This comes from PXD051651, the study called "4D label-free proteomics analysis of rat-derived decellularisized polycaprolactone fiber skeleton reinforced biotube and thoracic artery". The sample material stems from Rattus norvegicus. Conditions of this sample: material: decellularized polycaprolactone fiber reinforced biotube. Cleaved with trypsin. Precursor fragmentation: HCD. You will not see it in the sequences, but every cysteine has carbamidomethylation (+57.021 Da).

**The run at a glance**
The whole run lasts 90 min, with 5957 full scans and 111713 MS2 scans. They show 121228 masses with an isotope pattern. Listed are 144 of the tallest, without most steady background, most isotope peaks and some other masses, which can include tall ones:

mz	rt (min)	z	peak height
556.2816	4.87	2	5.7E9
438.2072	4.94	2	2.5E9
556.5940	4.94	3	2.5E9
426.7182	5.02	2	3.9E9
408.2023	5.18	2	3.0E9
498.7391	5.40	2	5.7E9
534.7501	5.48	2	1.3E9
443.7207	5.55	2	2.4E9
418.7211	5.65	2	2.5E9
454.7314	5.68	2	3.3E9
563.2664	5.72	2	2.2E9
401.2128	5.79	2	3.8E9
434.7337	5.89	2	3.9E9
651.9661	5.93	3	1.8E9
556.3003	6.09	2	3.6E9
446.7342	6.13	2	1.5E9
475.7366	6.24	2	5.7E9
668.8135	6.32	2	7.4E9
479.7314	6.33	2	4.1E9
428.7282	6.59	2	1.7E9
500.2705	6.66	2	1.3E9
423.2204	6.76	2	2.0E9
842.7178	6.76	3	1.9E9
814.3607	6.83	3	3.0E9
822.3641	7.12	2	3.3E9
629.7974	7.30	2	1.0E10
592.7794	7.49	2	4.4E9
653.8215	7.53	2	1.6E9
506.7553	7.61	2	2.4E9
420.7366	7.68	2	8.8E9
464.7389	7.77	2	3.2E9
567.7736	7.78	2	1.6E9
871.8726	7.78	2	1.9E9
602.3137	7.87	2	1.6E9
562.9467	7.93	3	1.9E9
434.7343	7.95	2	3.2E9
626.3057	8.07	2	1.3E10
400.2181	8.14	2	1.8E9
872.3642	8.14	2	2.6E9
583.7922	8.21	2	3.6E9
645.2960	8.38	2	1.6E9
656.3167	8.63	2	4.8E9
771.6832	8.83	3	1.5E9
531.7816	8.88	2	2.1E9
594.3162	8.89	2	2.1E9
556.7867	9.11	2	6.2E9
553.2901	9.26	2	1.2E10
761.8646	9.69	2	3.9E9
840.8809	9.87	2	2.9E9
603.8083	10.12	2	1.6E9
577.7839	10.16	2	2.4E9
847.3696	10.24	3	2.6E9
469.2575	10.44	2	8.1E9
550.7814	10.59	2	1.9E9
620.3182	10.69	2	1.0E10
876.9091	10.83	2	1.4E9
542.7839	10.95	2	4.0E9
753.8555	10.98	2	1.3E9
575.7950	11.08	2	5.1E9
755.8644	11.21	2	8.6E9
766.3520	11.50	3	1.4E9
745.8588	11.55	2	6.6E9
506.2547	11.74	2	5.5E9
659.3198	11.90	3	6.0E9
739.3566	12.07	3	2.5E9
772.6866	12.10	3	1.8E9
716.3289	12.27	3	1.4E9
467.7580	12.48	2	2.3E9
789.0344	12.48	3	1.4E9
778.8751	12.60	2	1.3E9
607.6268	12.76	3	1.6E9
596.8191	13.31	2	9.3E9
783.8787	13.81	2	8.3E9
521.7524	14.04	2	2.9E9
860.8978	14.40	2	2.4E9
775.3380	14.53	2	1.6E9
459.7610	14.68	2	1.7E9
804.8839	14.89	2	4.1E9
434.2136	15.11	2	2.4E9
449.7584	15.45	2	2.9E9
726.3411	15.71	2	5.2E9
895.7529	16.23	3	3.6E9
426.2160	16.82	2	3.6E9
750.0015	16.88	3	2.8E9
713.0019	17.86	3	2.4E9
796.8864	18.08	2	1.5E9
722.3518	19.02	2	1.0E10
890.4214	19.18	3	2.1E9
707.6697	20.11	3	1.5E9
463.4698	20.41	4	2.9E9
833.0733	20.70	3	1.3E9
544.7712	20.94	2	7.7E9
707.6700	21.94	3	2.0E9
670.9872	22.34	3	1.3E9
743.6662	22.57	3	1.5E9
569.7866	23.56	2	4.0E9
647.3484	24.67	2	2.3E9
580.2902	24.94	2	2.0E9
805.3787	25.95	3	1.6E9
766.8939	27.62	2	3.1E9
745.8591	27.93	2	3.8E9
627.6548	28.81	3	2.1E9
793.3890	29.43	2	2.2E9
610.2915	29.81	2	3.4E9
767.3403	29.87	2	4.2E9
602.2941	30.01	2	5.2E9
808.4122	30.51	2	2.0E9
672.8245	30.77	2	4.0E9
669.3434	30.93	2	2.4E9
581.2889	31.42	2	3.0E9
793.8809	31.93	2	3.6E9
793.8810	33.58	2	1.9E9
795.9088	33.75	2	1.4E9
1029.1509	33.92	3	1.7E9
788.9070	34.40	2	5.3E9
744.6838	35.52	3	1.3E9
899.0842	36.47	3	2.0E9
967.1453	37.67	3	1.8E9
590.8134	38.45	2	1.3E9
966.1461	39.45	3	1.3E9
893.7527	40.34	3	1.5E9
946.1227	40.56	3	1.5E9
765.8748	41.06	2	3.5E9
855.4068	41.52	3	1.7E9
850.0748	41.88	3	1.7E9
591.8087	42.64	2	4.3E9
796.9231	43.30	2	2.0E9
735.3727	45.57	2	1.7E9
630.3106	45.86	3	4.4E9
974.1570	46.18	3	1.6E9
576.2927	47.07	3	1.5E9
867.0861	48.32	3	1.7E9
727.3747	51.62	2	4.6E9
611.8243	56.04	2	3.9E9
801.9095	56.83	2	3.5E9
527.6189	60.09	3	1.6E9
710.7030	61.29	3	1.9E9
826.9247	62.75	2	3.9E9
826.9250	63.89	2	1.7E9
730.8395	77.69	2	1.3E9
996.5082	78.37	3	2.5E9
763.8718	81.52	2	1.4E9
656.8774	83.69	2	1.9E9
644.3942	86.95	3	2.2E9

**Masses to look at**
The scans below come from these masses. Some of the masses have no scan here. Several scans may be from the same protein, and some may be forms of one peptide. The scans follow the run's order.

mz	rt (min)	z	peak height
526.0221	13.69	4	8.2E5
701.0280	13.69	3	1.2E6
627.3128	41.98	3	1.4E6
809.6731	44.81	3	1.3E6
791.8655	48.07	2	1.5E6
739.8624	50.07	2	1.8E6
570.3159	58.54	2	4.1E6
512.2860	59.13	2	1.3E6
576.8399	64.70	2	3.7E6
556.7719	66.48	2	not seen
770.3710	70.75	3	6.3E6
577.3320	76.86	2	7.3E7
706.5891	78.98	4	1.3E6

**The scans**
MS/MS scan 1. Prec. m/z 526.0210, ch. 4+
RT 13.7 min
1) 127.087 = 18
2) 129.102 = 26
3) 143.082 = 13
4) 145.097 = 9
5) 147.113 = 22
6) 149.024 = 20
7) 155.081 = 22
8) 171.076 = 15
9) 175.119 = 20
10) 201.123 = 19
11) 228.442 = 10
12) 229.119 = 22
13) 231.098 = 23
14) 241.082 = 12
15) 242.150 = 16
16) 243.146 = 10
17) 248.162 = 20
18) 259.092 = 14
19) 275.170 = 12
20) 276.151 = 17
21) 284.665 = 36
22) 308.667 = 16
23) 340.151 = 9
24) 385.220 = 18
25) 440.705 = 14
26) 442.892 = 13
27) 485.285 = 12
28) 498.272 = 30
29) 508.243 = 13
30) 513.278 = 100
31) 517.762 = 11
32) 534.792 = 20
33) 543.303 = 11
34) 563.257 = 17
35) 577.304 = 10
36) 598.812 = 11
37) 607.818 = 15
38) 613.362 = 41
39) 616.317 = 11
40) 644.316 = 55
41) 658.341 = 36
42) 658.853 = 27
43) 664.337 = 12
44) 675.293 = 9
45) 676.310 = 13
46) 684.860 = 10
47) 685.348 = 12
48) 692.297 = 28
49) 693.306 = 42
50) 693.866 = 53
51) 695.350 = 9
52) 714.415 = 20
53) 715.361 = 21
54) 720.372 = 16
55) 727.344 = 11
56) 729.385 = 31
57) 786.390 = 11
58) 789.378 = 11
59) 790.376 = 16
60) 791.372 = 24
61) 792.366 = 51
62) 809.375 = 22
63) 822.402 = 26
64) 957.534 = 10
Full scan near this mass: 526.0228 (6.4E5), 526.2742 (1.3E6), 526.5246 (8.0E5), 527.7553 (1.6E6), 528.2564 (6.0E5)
Peak identities: 147.113: y1; 275.170: y2; 613.362: y5; 714.415: y6; 957.534: y8; 543.303: y9^2; 607.818: y10^2; 658.341: y11^2; 693.866: y12^2; 729.385: y13^2; 385.220: b3; 513.278: b4; 644.316: b5; 715.361: b6; 786.390: b7; 129.102: y1-18; 534.792: y9-17^2; 598.812: y10-18^2; 684.860: y12-18^2; 685.348: y12-17^2; 720.372: y13-18^2; 127.087: b2-17^2; 485.285: a4; 143.082: internal-AA; 231.098: internal-TE; 242.150: internal-LQ
ID: IRDQMAATEQDKTPLQQK
Certainty: near certain
Alternative assignments: nothing close
Source protein: Sarcoplasmic/endoplasmic reticulum calcium ATPase 1 (Atp2a1, Q64578)

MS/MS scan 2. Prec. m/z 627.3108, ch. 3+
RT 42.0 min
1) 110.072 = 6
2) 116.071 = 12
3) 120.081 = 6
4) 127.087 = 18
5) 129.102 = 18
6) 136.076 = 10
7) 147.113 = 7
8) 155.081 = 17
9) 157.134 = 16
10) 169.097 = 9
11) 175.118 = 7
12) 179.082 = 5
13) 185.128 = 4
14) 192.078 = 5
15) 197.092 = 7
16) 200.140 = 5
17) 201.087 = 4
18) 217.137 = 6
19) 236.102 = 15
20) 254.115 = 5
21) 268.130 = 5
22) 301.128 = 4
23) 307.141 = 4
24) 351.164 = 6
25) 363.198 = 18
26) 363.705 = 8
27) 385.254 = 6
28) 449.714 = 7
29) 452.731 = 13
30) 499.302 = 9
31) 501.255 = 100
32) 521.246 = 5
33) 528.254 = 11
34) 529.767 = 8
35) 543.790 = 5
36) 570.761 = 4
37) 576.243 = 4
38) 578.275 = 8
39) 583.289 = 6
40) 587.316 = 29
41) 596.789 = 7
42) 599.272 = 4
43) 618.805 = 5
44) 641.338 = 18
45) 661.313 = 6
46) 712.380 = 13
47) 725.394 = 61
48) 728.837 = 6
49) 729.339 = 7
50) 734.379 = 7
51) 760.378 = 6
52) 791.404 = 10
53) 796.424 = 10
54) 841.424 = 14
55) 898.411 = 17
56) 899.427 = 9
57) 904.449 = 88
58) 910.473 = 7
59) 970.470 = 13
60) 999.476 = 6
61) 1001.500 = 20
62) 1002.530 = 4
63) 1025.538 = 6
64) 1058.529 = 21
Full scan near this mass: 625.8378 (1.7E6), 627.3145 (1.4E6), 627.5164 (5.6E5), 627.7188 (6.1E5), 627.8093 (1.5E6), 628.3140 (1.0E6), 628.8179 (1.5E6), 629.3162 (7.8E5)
Peak identities: 175.118: y1; 385.254: y3; 499.302: y4; 725.394: y6; 363.198: y6^2; 796.424: y7; 910.473: y8; 301.128: b2; 528.254: b4; 641.338: b5; 712.380: b6; 841.424: b7; 970.470: b8; 578.275: b10^2; 110.072: Imm-H; 136.076: Imm-Y
ID: HYQVLAEENAPENPLR
Certainty: very likely
Alternative assignments: nothing close
Source protein: Signal transducer and activator of transcription (Stat2, Q5XI26)

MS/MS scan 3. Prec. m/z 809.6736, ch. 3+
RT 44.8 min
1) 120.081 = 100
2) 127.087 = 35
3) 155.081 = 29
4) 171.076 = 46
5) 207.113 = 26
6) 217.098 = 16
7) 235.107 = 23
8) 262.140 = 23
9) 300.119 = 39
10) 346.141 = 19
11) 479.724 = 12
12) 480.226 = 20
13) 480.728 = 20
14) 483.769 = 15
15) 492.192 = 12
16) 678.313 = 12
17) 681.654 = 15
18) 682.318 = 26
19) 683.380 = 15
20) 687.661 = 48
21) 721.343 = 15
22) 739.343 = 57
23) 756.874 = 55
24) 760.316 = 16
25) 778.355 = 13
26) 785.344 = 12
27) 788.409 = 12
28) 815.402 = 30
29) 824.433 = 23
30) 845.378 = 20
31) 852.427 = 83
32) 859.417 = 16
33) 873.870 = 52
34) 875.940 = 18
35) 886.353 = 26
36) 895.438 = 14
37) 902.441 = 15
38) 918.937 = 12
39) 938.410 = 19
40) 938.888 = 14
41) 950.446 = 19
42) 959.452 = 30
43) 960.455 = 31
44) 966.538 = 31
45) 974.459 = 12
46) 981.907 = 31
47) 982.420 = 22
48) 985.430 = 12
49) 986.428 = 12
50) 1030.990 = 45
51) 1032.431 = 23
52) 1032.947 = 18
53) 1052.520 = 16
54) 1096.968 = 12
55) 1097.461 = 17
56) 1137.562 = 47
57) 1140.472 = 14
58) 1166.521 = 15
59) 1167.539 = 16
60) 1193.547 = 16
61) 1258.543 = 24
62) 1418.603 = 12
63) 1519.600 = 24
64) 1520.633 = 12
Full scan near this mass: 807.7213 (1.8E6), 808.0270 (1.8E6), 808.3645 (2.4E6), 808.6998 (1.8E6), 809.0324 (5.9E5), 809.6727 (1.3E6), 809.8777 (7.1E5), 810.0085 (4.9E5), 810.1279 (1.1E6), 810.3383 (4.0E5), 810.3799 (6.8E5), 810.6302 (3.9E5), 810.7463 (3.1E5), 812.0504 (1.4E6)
Peak identities: 262.140: y2; 492.192: y4; 886.353: y7; 985.430: y8; 1258.543: y10; 1519.600: y12; 760.316: y12^2; 845.378: y14^2; 873.870: y15^2; 938.410: y16^2; 981.907: y17^2; 1032.431: y18^2; 1096.968: y19^2; 1140.472: y20^2; 235.107: b2; 217.098: b2-18; 346.141: b3-18; 207.113: a2; 120.081: Imm-F; 986.428: y8 isotope; 1097.461: y19^2 isotope
ID: FSETSEGGITCSWVEHQDDDK
Certainty: near certain
Alternative assignments: nothing close
Source protein: Signal transducer and activator of transcription (Stat2, Q5XI26)

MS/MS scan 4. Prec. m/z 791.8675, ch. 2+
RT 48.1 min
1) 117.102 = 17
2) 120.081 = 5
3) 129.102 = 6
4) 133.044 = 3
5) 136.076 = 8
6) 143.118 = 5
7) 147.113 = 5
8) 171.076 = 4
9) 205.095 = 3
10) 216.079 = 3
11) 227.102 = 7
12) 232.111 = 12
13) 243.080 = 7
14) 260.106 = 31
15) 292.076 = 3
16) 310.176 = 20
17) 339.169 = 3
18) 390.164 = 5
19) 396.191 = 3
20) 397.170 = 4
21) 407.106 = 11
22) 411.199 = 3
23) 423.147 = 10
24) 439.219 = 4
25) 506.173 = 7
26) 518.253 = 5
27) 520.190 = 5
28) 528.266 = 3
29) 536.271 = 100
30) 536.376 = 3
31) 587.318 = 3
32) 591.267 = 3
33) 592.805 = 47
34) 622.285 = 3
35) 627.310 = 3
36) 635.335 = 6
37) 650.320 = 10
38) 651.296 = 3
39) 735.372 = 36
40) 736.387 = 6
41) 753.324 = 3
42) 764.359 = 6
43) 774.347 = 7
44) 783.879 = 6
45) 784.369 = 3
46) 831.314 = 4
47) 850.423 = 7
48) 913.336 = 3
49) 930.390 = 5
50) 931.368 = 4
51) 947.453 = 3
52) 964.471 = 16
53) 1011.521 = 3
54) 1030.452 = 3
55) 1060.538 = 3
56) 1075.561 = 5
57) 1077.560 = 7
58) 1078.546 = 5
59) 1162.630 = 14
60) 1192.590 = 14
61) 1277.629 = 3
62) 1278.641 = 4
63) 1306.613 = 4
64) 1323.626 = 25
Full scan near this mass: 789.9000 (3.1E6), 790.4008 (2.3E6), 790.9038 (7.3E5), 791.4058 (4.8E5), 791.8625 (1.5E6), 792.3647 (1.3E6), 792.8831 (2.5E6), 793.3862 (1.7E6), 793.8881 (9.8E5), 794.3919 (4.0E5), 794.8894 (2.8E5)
Peak identities: 147.113: y1; 310.176: y2; 439.219: y3; 536.271: y4; 635.335: y5; 736.387: y6; 850.423: y7; 964.471: y8; 1077.560: y9; 1192.590: y10; 1323.626: y11; 260.106: b2; 506.173: b4; 129.102: y1-18; 947.453: y8-17; 1060.538: y9-17; 930.390: b8-18; 931.368: b8-17; 232.111: a2; 227.102: internal-PE; 292.076: internal-CM; 390.164: internal-PEY; 407.106: internal-CMD; 520.190: internal-CMDL; 133.044: Imm-C(cam); 136.076: Imm-Y
ID: VCMDLNNTVPEYK
Certainty: near certain
Alternative assignments: nothing close
Source protein: Guanine deaminase (Gda, Q9WTT6)

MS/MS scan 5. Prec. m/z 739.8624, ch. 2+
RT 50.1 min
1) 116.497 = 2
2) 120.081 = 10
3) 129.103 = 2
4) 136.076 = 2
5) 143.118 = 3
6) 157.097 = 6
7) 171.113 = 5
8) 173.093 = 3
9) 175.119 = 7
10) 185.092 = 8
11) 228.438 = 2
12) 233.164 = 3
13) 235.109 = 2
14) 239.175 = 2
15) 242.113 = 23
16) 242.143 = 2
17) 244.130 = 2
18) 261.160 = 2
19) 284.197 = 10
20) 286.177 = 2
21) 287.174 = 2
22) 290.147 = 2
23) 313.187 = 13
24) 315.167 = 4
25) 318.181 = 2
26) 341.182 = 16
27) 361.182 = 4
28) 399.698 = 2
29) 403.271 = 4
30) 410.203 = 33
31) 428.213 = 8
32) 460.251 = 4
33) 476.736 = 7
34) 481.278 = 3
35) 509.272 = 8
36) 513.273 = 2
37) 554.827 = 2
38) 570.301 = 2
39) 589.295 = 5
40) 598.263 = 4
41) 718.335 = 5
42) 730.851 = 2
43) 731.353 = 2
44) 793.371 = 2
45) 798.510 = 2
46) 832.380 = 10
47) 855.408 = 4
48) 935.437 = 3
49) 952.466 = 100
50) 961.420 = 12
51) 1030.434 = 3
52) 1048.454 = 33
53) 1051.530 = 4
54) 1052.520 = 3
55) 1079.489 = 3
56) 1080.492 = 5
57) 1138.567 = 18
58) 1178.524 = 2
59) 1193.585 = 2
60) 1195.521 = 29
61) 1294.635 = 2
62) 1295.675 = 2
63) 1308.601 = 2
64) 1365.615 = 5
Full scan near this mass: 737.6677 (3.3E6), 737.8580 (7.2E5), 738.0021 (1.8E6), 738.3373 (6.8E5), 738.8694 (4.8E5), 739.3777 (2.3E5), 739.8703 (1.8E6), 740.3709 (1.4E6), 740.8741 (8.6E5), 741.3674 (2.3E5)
Peak identities: 175.119: y1; 290.147: y2; 361.182: y3; 460.251: y4; 589.295: y5; 718.335: y6; 832.380: y7; 961.420: y8; 1048.454: y9; 1195.521: y10; 598.263: y10^2; 1308.601: y11; 1365.615: y12; 171.113: b2; 284.197: b3; 1030.434: y9-18; 143.118: a2; 730.851: p-18^2; 731.353: p-17^2; 318.181: internal-GIF; 120.081: Imm-F
ID: IGIFSENEEVADR
Certainty: near certain
Alternative assignments: nothing close
Source protein: Sarcoplasmic/endoplasmic reticulum calcium ATPase 1 (Atp2a1, Q64578)

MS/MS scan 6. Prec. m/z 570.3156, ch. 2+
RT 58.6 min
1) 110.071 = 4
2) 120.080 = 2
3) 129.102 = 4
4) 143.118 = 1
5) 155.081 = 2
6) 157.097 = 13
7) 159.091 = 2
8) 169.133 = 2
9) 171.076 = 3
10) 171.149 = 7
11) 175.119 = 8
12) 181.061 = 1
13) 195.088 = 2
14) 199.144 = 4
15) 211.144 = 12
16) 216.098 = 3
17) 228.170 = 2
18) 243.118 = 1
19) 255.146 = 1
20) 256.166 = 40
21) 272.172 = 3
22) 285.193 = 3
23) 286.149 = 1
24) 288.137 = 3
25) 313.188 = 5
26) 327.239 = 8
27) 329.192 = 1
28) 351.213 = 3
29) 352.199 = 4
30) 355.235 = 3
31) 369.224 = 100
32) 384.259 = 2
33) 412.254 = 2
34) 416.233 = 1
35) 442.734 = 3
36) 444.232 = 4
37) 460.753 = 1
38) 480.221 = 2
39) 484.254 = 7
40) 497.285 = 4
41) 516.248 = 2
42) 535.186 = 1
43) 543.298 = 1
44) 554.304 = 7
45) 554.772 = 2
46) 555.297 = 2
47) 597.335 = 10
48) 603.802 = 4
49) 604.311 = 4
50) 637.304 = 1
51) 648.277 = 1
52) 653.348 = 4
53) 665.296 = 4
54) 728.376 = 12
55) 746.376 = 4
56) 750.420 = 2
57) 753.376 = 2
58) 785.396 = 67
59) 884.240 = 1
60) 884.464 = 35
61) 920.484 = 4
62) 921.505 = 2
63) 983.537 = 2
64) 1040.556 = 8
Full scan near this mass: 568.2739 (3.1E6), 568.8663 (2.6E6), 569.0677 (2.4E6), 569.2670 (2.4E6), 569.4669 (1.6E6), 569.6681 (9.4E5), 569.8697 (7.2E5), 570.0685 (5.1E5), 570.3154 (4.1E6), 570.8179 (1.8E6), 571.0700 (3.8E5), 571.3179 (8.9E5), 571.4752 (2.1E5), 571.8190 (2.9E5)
Peak identities: 175.119: y1; 272.172: y2; 369.224: y3; 484.254: y4; 597.335: y5; 728.376: y6; 785.396: y7; 884.464: y8; 442.734: y8^2; 983.537: y9; 1040.556: y10; 157.097: b2; 256.166: b3; 355.235: b4; 412.254: b5; 543.298: b6; 255.146: y2-17; 351.213: y3-18; 352.199: y3-17; 129.102: a2; 228.170: a3; 327.239: a4; 384.259: a5; 171.149: internal-VV-28; 199.144: internal-VV; 288.137: internal-VGM; 313.188: internal-GVVG
ID: VGVVGMLDPPR
Certainty: near certain
Alternative assignments: nothing close
Source protein: Sarcoplasmic/endoplasmic reticulum calcium ATPase 1 (Atp2a1, Q64578)

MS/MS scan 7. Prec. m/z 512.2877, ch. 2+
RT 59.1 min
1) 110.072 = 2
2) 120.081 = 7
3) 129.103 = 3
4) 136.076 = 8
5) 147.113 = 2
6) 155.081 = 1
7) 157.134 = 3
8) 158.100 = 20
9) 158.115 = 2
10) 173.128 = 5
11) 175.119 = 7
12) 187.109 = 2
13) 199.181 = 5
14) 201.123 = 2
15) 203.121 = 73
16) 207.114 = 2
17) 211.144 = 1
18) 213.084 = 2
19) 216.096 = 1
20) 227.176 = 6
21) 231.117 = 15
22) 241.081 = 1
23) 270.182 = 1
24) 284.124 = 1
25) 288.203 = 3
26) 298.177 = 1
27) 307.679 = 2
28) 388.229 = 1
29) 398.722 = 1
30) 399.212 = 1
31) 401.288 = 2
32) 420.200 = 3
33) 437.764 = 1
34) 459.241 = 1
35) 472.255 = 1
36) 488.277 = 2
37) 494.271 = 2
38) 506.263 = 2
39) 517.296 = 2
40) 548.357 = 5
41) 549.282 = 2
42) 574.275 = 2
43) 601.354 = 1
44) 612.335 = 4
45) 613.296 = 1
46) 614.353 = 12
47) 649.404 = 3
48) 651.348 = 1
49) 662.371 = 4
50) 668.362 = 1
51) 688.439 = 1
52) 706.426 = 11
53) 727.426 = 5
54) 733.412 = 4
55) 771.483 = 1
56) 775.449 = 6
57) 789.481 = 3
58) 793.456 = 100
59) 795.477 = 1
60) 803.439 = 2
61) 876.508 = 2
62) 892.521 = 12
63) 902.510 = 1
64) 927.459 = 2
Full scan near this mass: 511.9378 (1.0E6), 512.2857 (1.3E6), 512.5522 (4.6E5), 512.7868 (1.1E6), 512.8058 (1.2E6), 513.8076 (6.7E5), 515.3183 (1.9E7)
Peak identities: 175.119: y1; 288.203: y2; 401.288: y3; 548.357: y4; 649.404: y5; 706.426: y6; 793.456: y7; 892.521: y8; 231.117: b2; 775.449: y7-18; 388.229: y7-18^2; 437.764: y8-18^2; 203.121: a2; 187.109: internal-VS; 199.181: internal-LL-28; 227.176: internal-LL; 120.081: Imm-F
ID: MVSGTFLLR
Certainty: near certain
Alternative assignments: nothing close
Source protein: Signal transducer and activator of transcription (Stat2, Q5XI26)

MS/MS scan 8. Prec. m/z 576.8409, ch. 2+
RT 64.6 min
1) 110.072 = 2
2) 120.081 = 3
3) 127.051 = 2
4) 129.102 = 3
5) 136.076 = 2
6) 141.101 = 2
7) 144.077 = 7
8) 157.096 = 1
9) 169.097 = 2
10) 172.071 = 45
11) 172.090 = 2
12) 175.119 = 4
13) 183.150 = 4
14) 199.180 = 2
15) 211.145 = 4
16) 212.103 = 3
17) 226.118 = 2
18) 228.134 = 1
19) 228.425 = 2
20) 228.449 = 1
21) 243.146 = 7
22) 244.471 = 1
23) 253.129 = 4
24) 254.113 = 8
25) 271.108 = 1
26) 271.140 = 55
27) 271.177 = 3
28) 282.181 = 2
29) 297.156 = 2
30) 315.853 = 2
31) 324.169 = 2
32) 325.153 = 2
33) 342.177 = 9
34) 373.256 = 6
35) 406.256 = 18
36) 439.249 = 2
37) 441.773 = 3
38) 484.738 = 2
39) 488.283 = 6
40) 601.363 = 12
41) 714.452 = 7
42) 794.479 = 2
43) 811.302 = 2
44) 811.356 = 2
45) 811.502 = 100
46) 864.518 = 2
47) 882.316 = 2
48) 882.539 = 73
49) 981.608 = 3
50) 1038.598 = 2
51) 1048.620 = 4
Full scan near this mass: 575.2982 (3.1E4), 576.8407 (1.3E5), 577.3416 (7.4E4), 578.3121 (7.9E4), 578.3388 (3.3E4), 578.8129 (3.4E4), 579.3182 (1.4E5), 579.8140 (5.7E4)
Peak identities: 175.119: y1; 373.256: y3; 488.283: y4; 601.363: y5; 714.452: y6; 811.502: y7; 406.256: y7^2; 882.539: y8; 441.773: y8^2; 981.608: y9; 172.071: b2; 271.140: b3; 342.177: b4; 794.479: y7-17; 253.129: b3-18; 254.113: b3-17; 324.169: b4-18; 325.153: b4-17; 144.077: a2; 243.146: a3; 129.102: internal-GV-28; 141.101: internal-AP-28; 157.096: internal-GV; 169.097: internal-AP; 183.150: internal-PI-28; 211.145: internal-PI; 228.134: internal-GVA; 282.181: internal-API
ID: NGVAPIIDVVR
Certainty: near certain
Alternative assignments: nothing close
Source protein: Large ribosomal subunit protein uL15 (Rpl27a, P18445)

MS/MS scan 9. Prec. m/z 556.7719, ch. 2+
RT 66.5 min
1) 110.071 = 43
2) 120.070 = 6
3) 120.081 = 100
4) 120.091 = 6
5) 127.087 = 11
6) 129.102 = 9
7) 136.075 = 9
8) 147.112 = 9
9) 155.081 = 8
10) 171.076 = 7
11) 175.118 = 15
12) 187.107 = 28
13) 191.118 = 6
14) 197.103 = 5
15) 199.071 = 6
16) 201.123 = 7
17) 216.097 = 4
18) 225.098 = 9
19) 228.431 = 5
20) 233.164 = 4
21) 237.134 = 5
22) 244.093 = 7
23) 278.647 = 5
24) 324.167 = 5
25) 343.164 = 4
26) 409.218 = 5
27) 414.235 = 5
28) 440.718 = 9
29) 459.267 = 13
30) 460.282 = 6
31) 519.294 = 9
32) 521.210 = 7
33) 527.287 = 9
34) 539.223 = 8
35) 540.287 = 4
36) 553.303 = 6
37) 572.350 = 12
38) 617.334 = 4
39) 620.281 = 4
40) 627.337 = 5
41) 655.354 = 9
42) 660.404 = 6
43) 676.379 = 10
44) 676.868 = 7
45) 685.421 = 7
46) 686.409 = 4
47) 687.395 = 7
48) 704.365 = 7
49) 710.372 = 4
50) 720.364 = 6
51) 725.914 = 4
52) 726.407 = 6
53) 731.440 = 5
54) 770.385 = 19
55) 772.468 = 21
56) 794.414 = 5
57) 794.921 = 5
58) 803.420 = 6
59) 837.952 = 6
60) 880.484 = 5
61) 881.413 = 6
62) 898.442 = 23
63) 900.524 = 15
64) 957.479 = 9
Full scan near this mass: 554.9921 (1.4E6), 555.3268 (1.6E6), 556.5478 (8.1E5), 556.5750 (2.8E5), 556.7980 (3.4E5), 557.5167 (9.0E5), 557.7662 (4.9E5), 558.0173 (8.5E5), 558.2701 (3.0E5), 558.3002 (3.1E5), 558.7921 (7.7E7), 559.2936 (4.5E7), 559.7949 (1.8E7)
Peak identities: 175.118: y1; 409.218: y3; 278.647: y4^2; 655.354: y5; 770.385: y6; 898.442: y7; 343.164: b3; 881.413: y7-17; 440.718: y7-18^2; 187.107: a2; 120.081: Imm-F
ID: DVQDVFSFR
Certainty: near certain
Alternative assignments: nothing close
Source protein: Signal transducer and activator of transcription (Stat2, Q5XI26)

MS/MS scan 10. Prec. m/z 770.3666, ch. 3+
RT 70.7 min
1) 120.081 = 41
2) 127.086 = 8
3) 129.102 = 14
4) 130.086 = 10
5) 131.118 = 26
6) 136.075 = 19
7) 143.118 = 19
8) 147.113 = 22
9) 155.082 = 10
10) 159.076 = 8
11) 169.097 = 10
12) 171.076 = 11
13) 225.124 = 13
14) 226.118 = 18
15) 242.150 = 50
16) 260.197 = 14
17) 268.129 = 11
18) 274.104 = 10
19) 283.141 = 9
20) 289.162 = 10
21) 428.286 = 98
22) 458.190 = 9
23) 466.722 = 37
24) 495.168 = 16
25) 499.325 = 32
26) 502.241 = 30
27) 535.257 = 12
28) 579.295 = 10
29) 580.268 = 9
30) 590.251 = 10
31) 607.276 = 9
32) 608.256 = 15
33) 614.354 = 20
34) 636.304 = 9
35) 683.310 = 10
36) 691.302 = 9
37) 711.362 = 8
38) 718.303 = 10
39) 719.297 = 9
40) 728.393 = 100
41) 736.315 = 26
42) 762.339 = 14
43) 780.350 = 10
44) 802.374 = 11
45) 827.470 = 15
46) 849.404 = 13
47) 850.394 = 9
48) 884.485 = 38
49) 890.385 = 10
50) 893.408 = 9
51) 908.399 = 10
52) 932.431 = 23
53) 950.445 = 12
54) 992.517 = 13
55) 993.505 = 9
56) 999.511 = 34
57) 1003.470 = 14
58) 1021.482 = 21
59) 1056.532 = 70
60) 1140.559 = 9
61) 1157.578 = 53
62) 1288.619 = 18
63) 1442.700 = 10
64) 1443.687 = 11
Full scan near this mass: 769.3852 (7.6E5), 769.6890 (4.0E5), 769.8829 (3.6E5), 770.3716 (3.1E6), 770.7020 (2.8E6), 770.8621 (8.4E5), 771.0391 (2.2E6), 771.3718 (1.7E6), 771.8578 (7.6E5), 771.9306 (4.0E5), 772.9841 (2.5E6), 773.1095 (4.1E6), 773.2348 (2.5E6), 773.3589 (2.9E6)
Peak identities: 147.113: y1; 260.197: y2; 428.286: y4; 499.325: y5; 614.354: y6; 728.393: y7; 827.470: y8; 884.485: y9; 999.511: y10; 1056.532: y11; 1157.578: y12; 579.295: y12^2; 1288.619: y13; 242.150: b2; 607.276: b5; 736.315: b6; 849.404: b7; 950.445: b8; 1021.482: b9; 129.102: y1-18; 130.086: y1-17; 711.362: y7-17; 1140.559: y12-17; 636.304: y13-17^2; 1442.700: y15-18; 1443.687: y15-17; 225.124: b2-17; 590.251: b5-17; 718.303: b6-18; 932.431: b8-18; 1003.470: b9-18; 159.076: internal-TG; 169.097: internal-AP; 274.104: internal-TGD; 136.075: Imm-Y
ID: LQSYDEITAMTGDGVNDAPALK
Certainty: near certain
Alternative assignments: nothing close
Source protein: Sarcoplasmic/endoplasmic reticulum calcium ATPase 1 (Atp2a1, Q64578)

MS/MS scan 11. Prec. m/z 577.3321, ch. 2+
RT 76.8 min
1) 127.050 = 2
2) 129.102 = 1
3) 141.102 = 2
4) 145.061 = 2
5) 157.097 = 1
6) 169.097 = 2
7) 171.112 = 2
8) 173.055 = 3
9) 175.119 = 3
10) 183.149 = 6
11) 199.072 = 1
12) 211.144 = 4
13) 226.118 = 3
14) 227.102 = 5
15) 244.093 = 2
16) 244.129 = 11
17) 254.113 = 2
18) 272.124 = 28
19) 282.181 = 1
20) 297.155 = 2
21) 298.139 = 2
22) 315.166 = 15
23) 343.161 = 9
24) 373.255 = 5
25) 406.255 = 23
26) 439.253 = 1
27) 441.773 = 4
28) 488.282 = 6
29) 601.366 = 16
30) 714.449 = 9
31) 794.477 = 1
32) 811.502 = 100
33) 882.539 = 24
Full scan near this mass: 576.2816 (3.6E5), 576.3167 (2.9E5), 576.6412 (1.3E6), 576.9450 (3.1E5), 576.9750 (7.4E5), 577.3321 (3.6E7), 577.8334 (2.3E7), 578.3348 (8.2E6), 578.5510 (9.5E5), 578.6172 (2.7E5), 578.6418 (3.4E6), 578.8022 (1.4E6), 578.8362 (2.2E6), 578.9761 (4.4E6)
Relative to scan 8, the neutral mass is about 0.98 Da heavier. Shared peaks include that scan's y3, y4, y5, y6, y7, y7^2, y8 and y8^2. Moved by the same mass: scan 8's b2 to 173.055, b3 to 272.124, b4 to 343.161.
Peak identities: 175.119: y1; 373.255: y3; 488.282: y4; 601.366: y5; 714.449: y6; 811.502: y7; 406.255: y7^2; 882.539: y8; 441.773: y8^2; 173.055: b2; 272.124: b3; 343.161: b4; 794.477: y7-17; 254.113: b3-18; 145.061: a2; 244.129: a3; 315.166: a4; 129.102: internal-GV-28; 141.102: internal-AP-28; 157.097: internal-GV; 169.097: internal-AP; 171.112: internal-VA; 183.149: internal-PI-28; 211.144: internal-PI; 282.181: internal-API; 439.253: internal-PIID
ID: N(deam)GVAPIIDVVR
Certainty: near certain
Alternative assignments: nothing close
Source protein: Large ribosomal subunit protein uL15 (Rpl27a, P18445)

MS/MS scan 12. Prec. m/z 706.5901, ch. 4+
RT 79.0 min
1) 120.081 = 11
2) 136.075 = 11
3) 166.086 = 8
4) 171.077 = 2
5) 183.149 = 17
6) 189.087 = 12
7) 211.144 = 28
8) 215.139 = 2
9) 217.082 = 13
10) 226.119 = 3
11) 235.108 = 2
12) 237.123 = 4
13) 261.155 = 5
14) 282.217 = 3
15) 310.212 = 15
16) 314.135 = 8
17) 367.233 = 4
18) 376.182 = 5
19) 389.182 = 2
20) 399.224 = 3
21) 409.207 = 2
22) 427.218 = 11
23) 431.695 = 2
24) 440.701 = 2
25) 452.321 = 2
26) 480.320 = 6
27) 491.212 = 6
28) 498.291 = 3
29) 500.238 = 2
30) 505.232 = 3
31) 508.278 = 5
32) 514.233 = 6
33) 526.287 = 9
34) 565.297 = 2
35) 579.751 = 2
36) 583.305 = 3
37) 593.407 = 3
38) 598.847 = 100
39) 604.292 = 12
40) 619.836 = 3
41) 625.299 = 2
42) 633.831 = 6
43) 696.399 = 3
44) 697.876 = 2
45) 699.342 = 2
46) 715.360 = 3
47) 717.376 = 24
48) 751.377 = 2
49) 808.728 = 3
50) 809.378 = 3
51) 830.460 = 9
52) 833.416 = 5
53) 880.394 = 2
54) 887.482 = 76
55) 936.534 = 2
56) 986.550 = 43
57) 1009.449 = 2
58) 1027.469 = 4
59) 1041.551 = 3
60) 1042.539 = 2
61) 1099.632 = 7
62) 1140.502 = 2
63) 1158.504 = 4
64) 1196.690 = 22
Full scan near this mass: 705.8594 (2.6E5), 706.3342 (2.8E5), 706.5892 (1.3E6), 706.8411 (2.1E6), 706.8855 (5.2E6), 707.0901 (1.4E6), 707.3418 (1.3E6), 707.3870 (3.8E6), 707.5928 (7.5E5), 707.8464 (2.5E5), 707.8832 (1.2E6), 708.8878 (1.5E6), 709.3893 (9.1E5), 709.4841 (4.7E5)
Peak identities: 166.086: y1; 237.123: y2; 625.299: y5; 833.416: y15^2; 604.292: b5; 880.394: b7; 440.701: b7^2; 1027.469: b8; 514.233: b8^2; 1158.504: b9; 579.751: b9^2; 808.728: b21^3; 431.695: b7-18^2; 1009.449: b8-18; 505.232: b8-18^2; 1140.502: b9-18; 215.139: a2; 120.081: Imm-F; 136.075: Imm-Y
ID: ELSHHEFFMPGLVDTHIHAPQYAF
Certainty: very likely
Alternative assignments: nothing close
Source protein: Guanine deaminase (Gda, Q9WTT6)

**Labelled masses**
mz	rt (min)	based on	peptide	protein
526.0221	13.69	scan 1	IRDQMAATEQDKTPLQQK	Atp2a1
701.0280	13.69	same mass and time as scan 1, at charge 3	IRDQMAATEQDKTPLQQK	Atp2a1
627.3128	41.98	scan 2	HYQVLAEENAPENPLR	Stat2
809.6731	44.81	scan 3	FSETSEGGITCSWVEHQDDDK	Stat2
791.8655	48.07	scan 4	VCMDLNNTVPEYK	Gda
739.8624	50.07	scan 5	IGIFSENEEVADR	Atp2a1
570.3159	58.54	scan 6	VGVVGMLDPPR	Atp2a1
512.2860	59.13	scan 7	MVSGTFLLR	Stat2
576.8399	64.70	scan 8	NGVAPIIDVVR	Rpl27a
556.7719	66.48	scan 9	DVQDVFSFR	Stat2
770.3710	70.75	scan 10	LQSYDEITAMTGDGVNDAPALK	Atp2a1
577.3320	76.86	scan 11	N(deam)GVAPIIDVVR	Rpl27a
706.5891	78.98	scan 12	ELSHHEFFMPGLVDTHIHAPQYAF	Gda

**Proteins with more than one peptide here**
- Scans 1, 5, 6 and 10: 4 peptides of Sarcoplasmic/endoplasmic reticulum calcium ATPase 1 (Atp2a1, Q64578). These scans cover residues 235-252, 594-604, 639-651 and 691-712 of its 994 residues.
- Scans 2, 3, 7 and 9: 4 peptides of Signal transducer and activator of transcription (Stat2, Q5XI26). These scans cover residues 168-176, 593-622 and 647-662 of its 842 residues.
- Scans 4 and 12: 2 peptides of Guanine deaminase (Gda, Q9WTT6). These scans cover residues 67-90 and 169-181 of its 454 residues.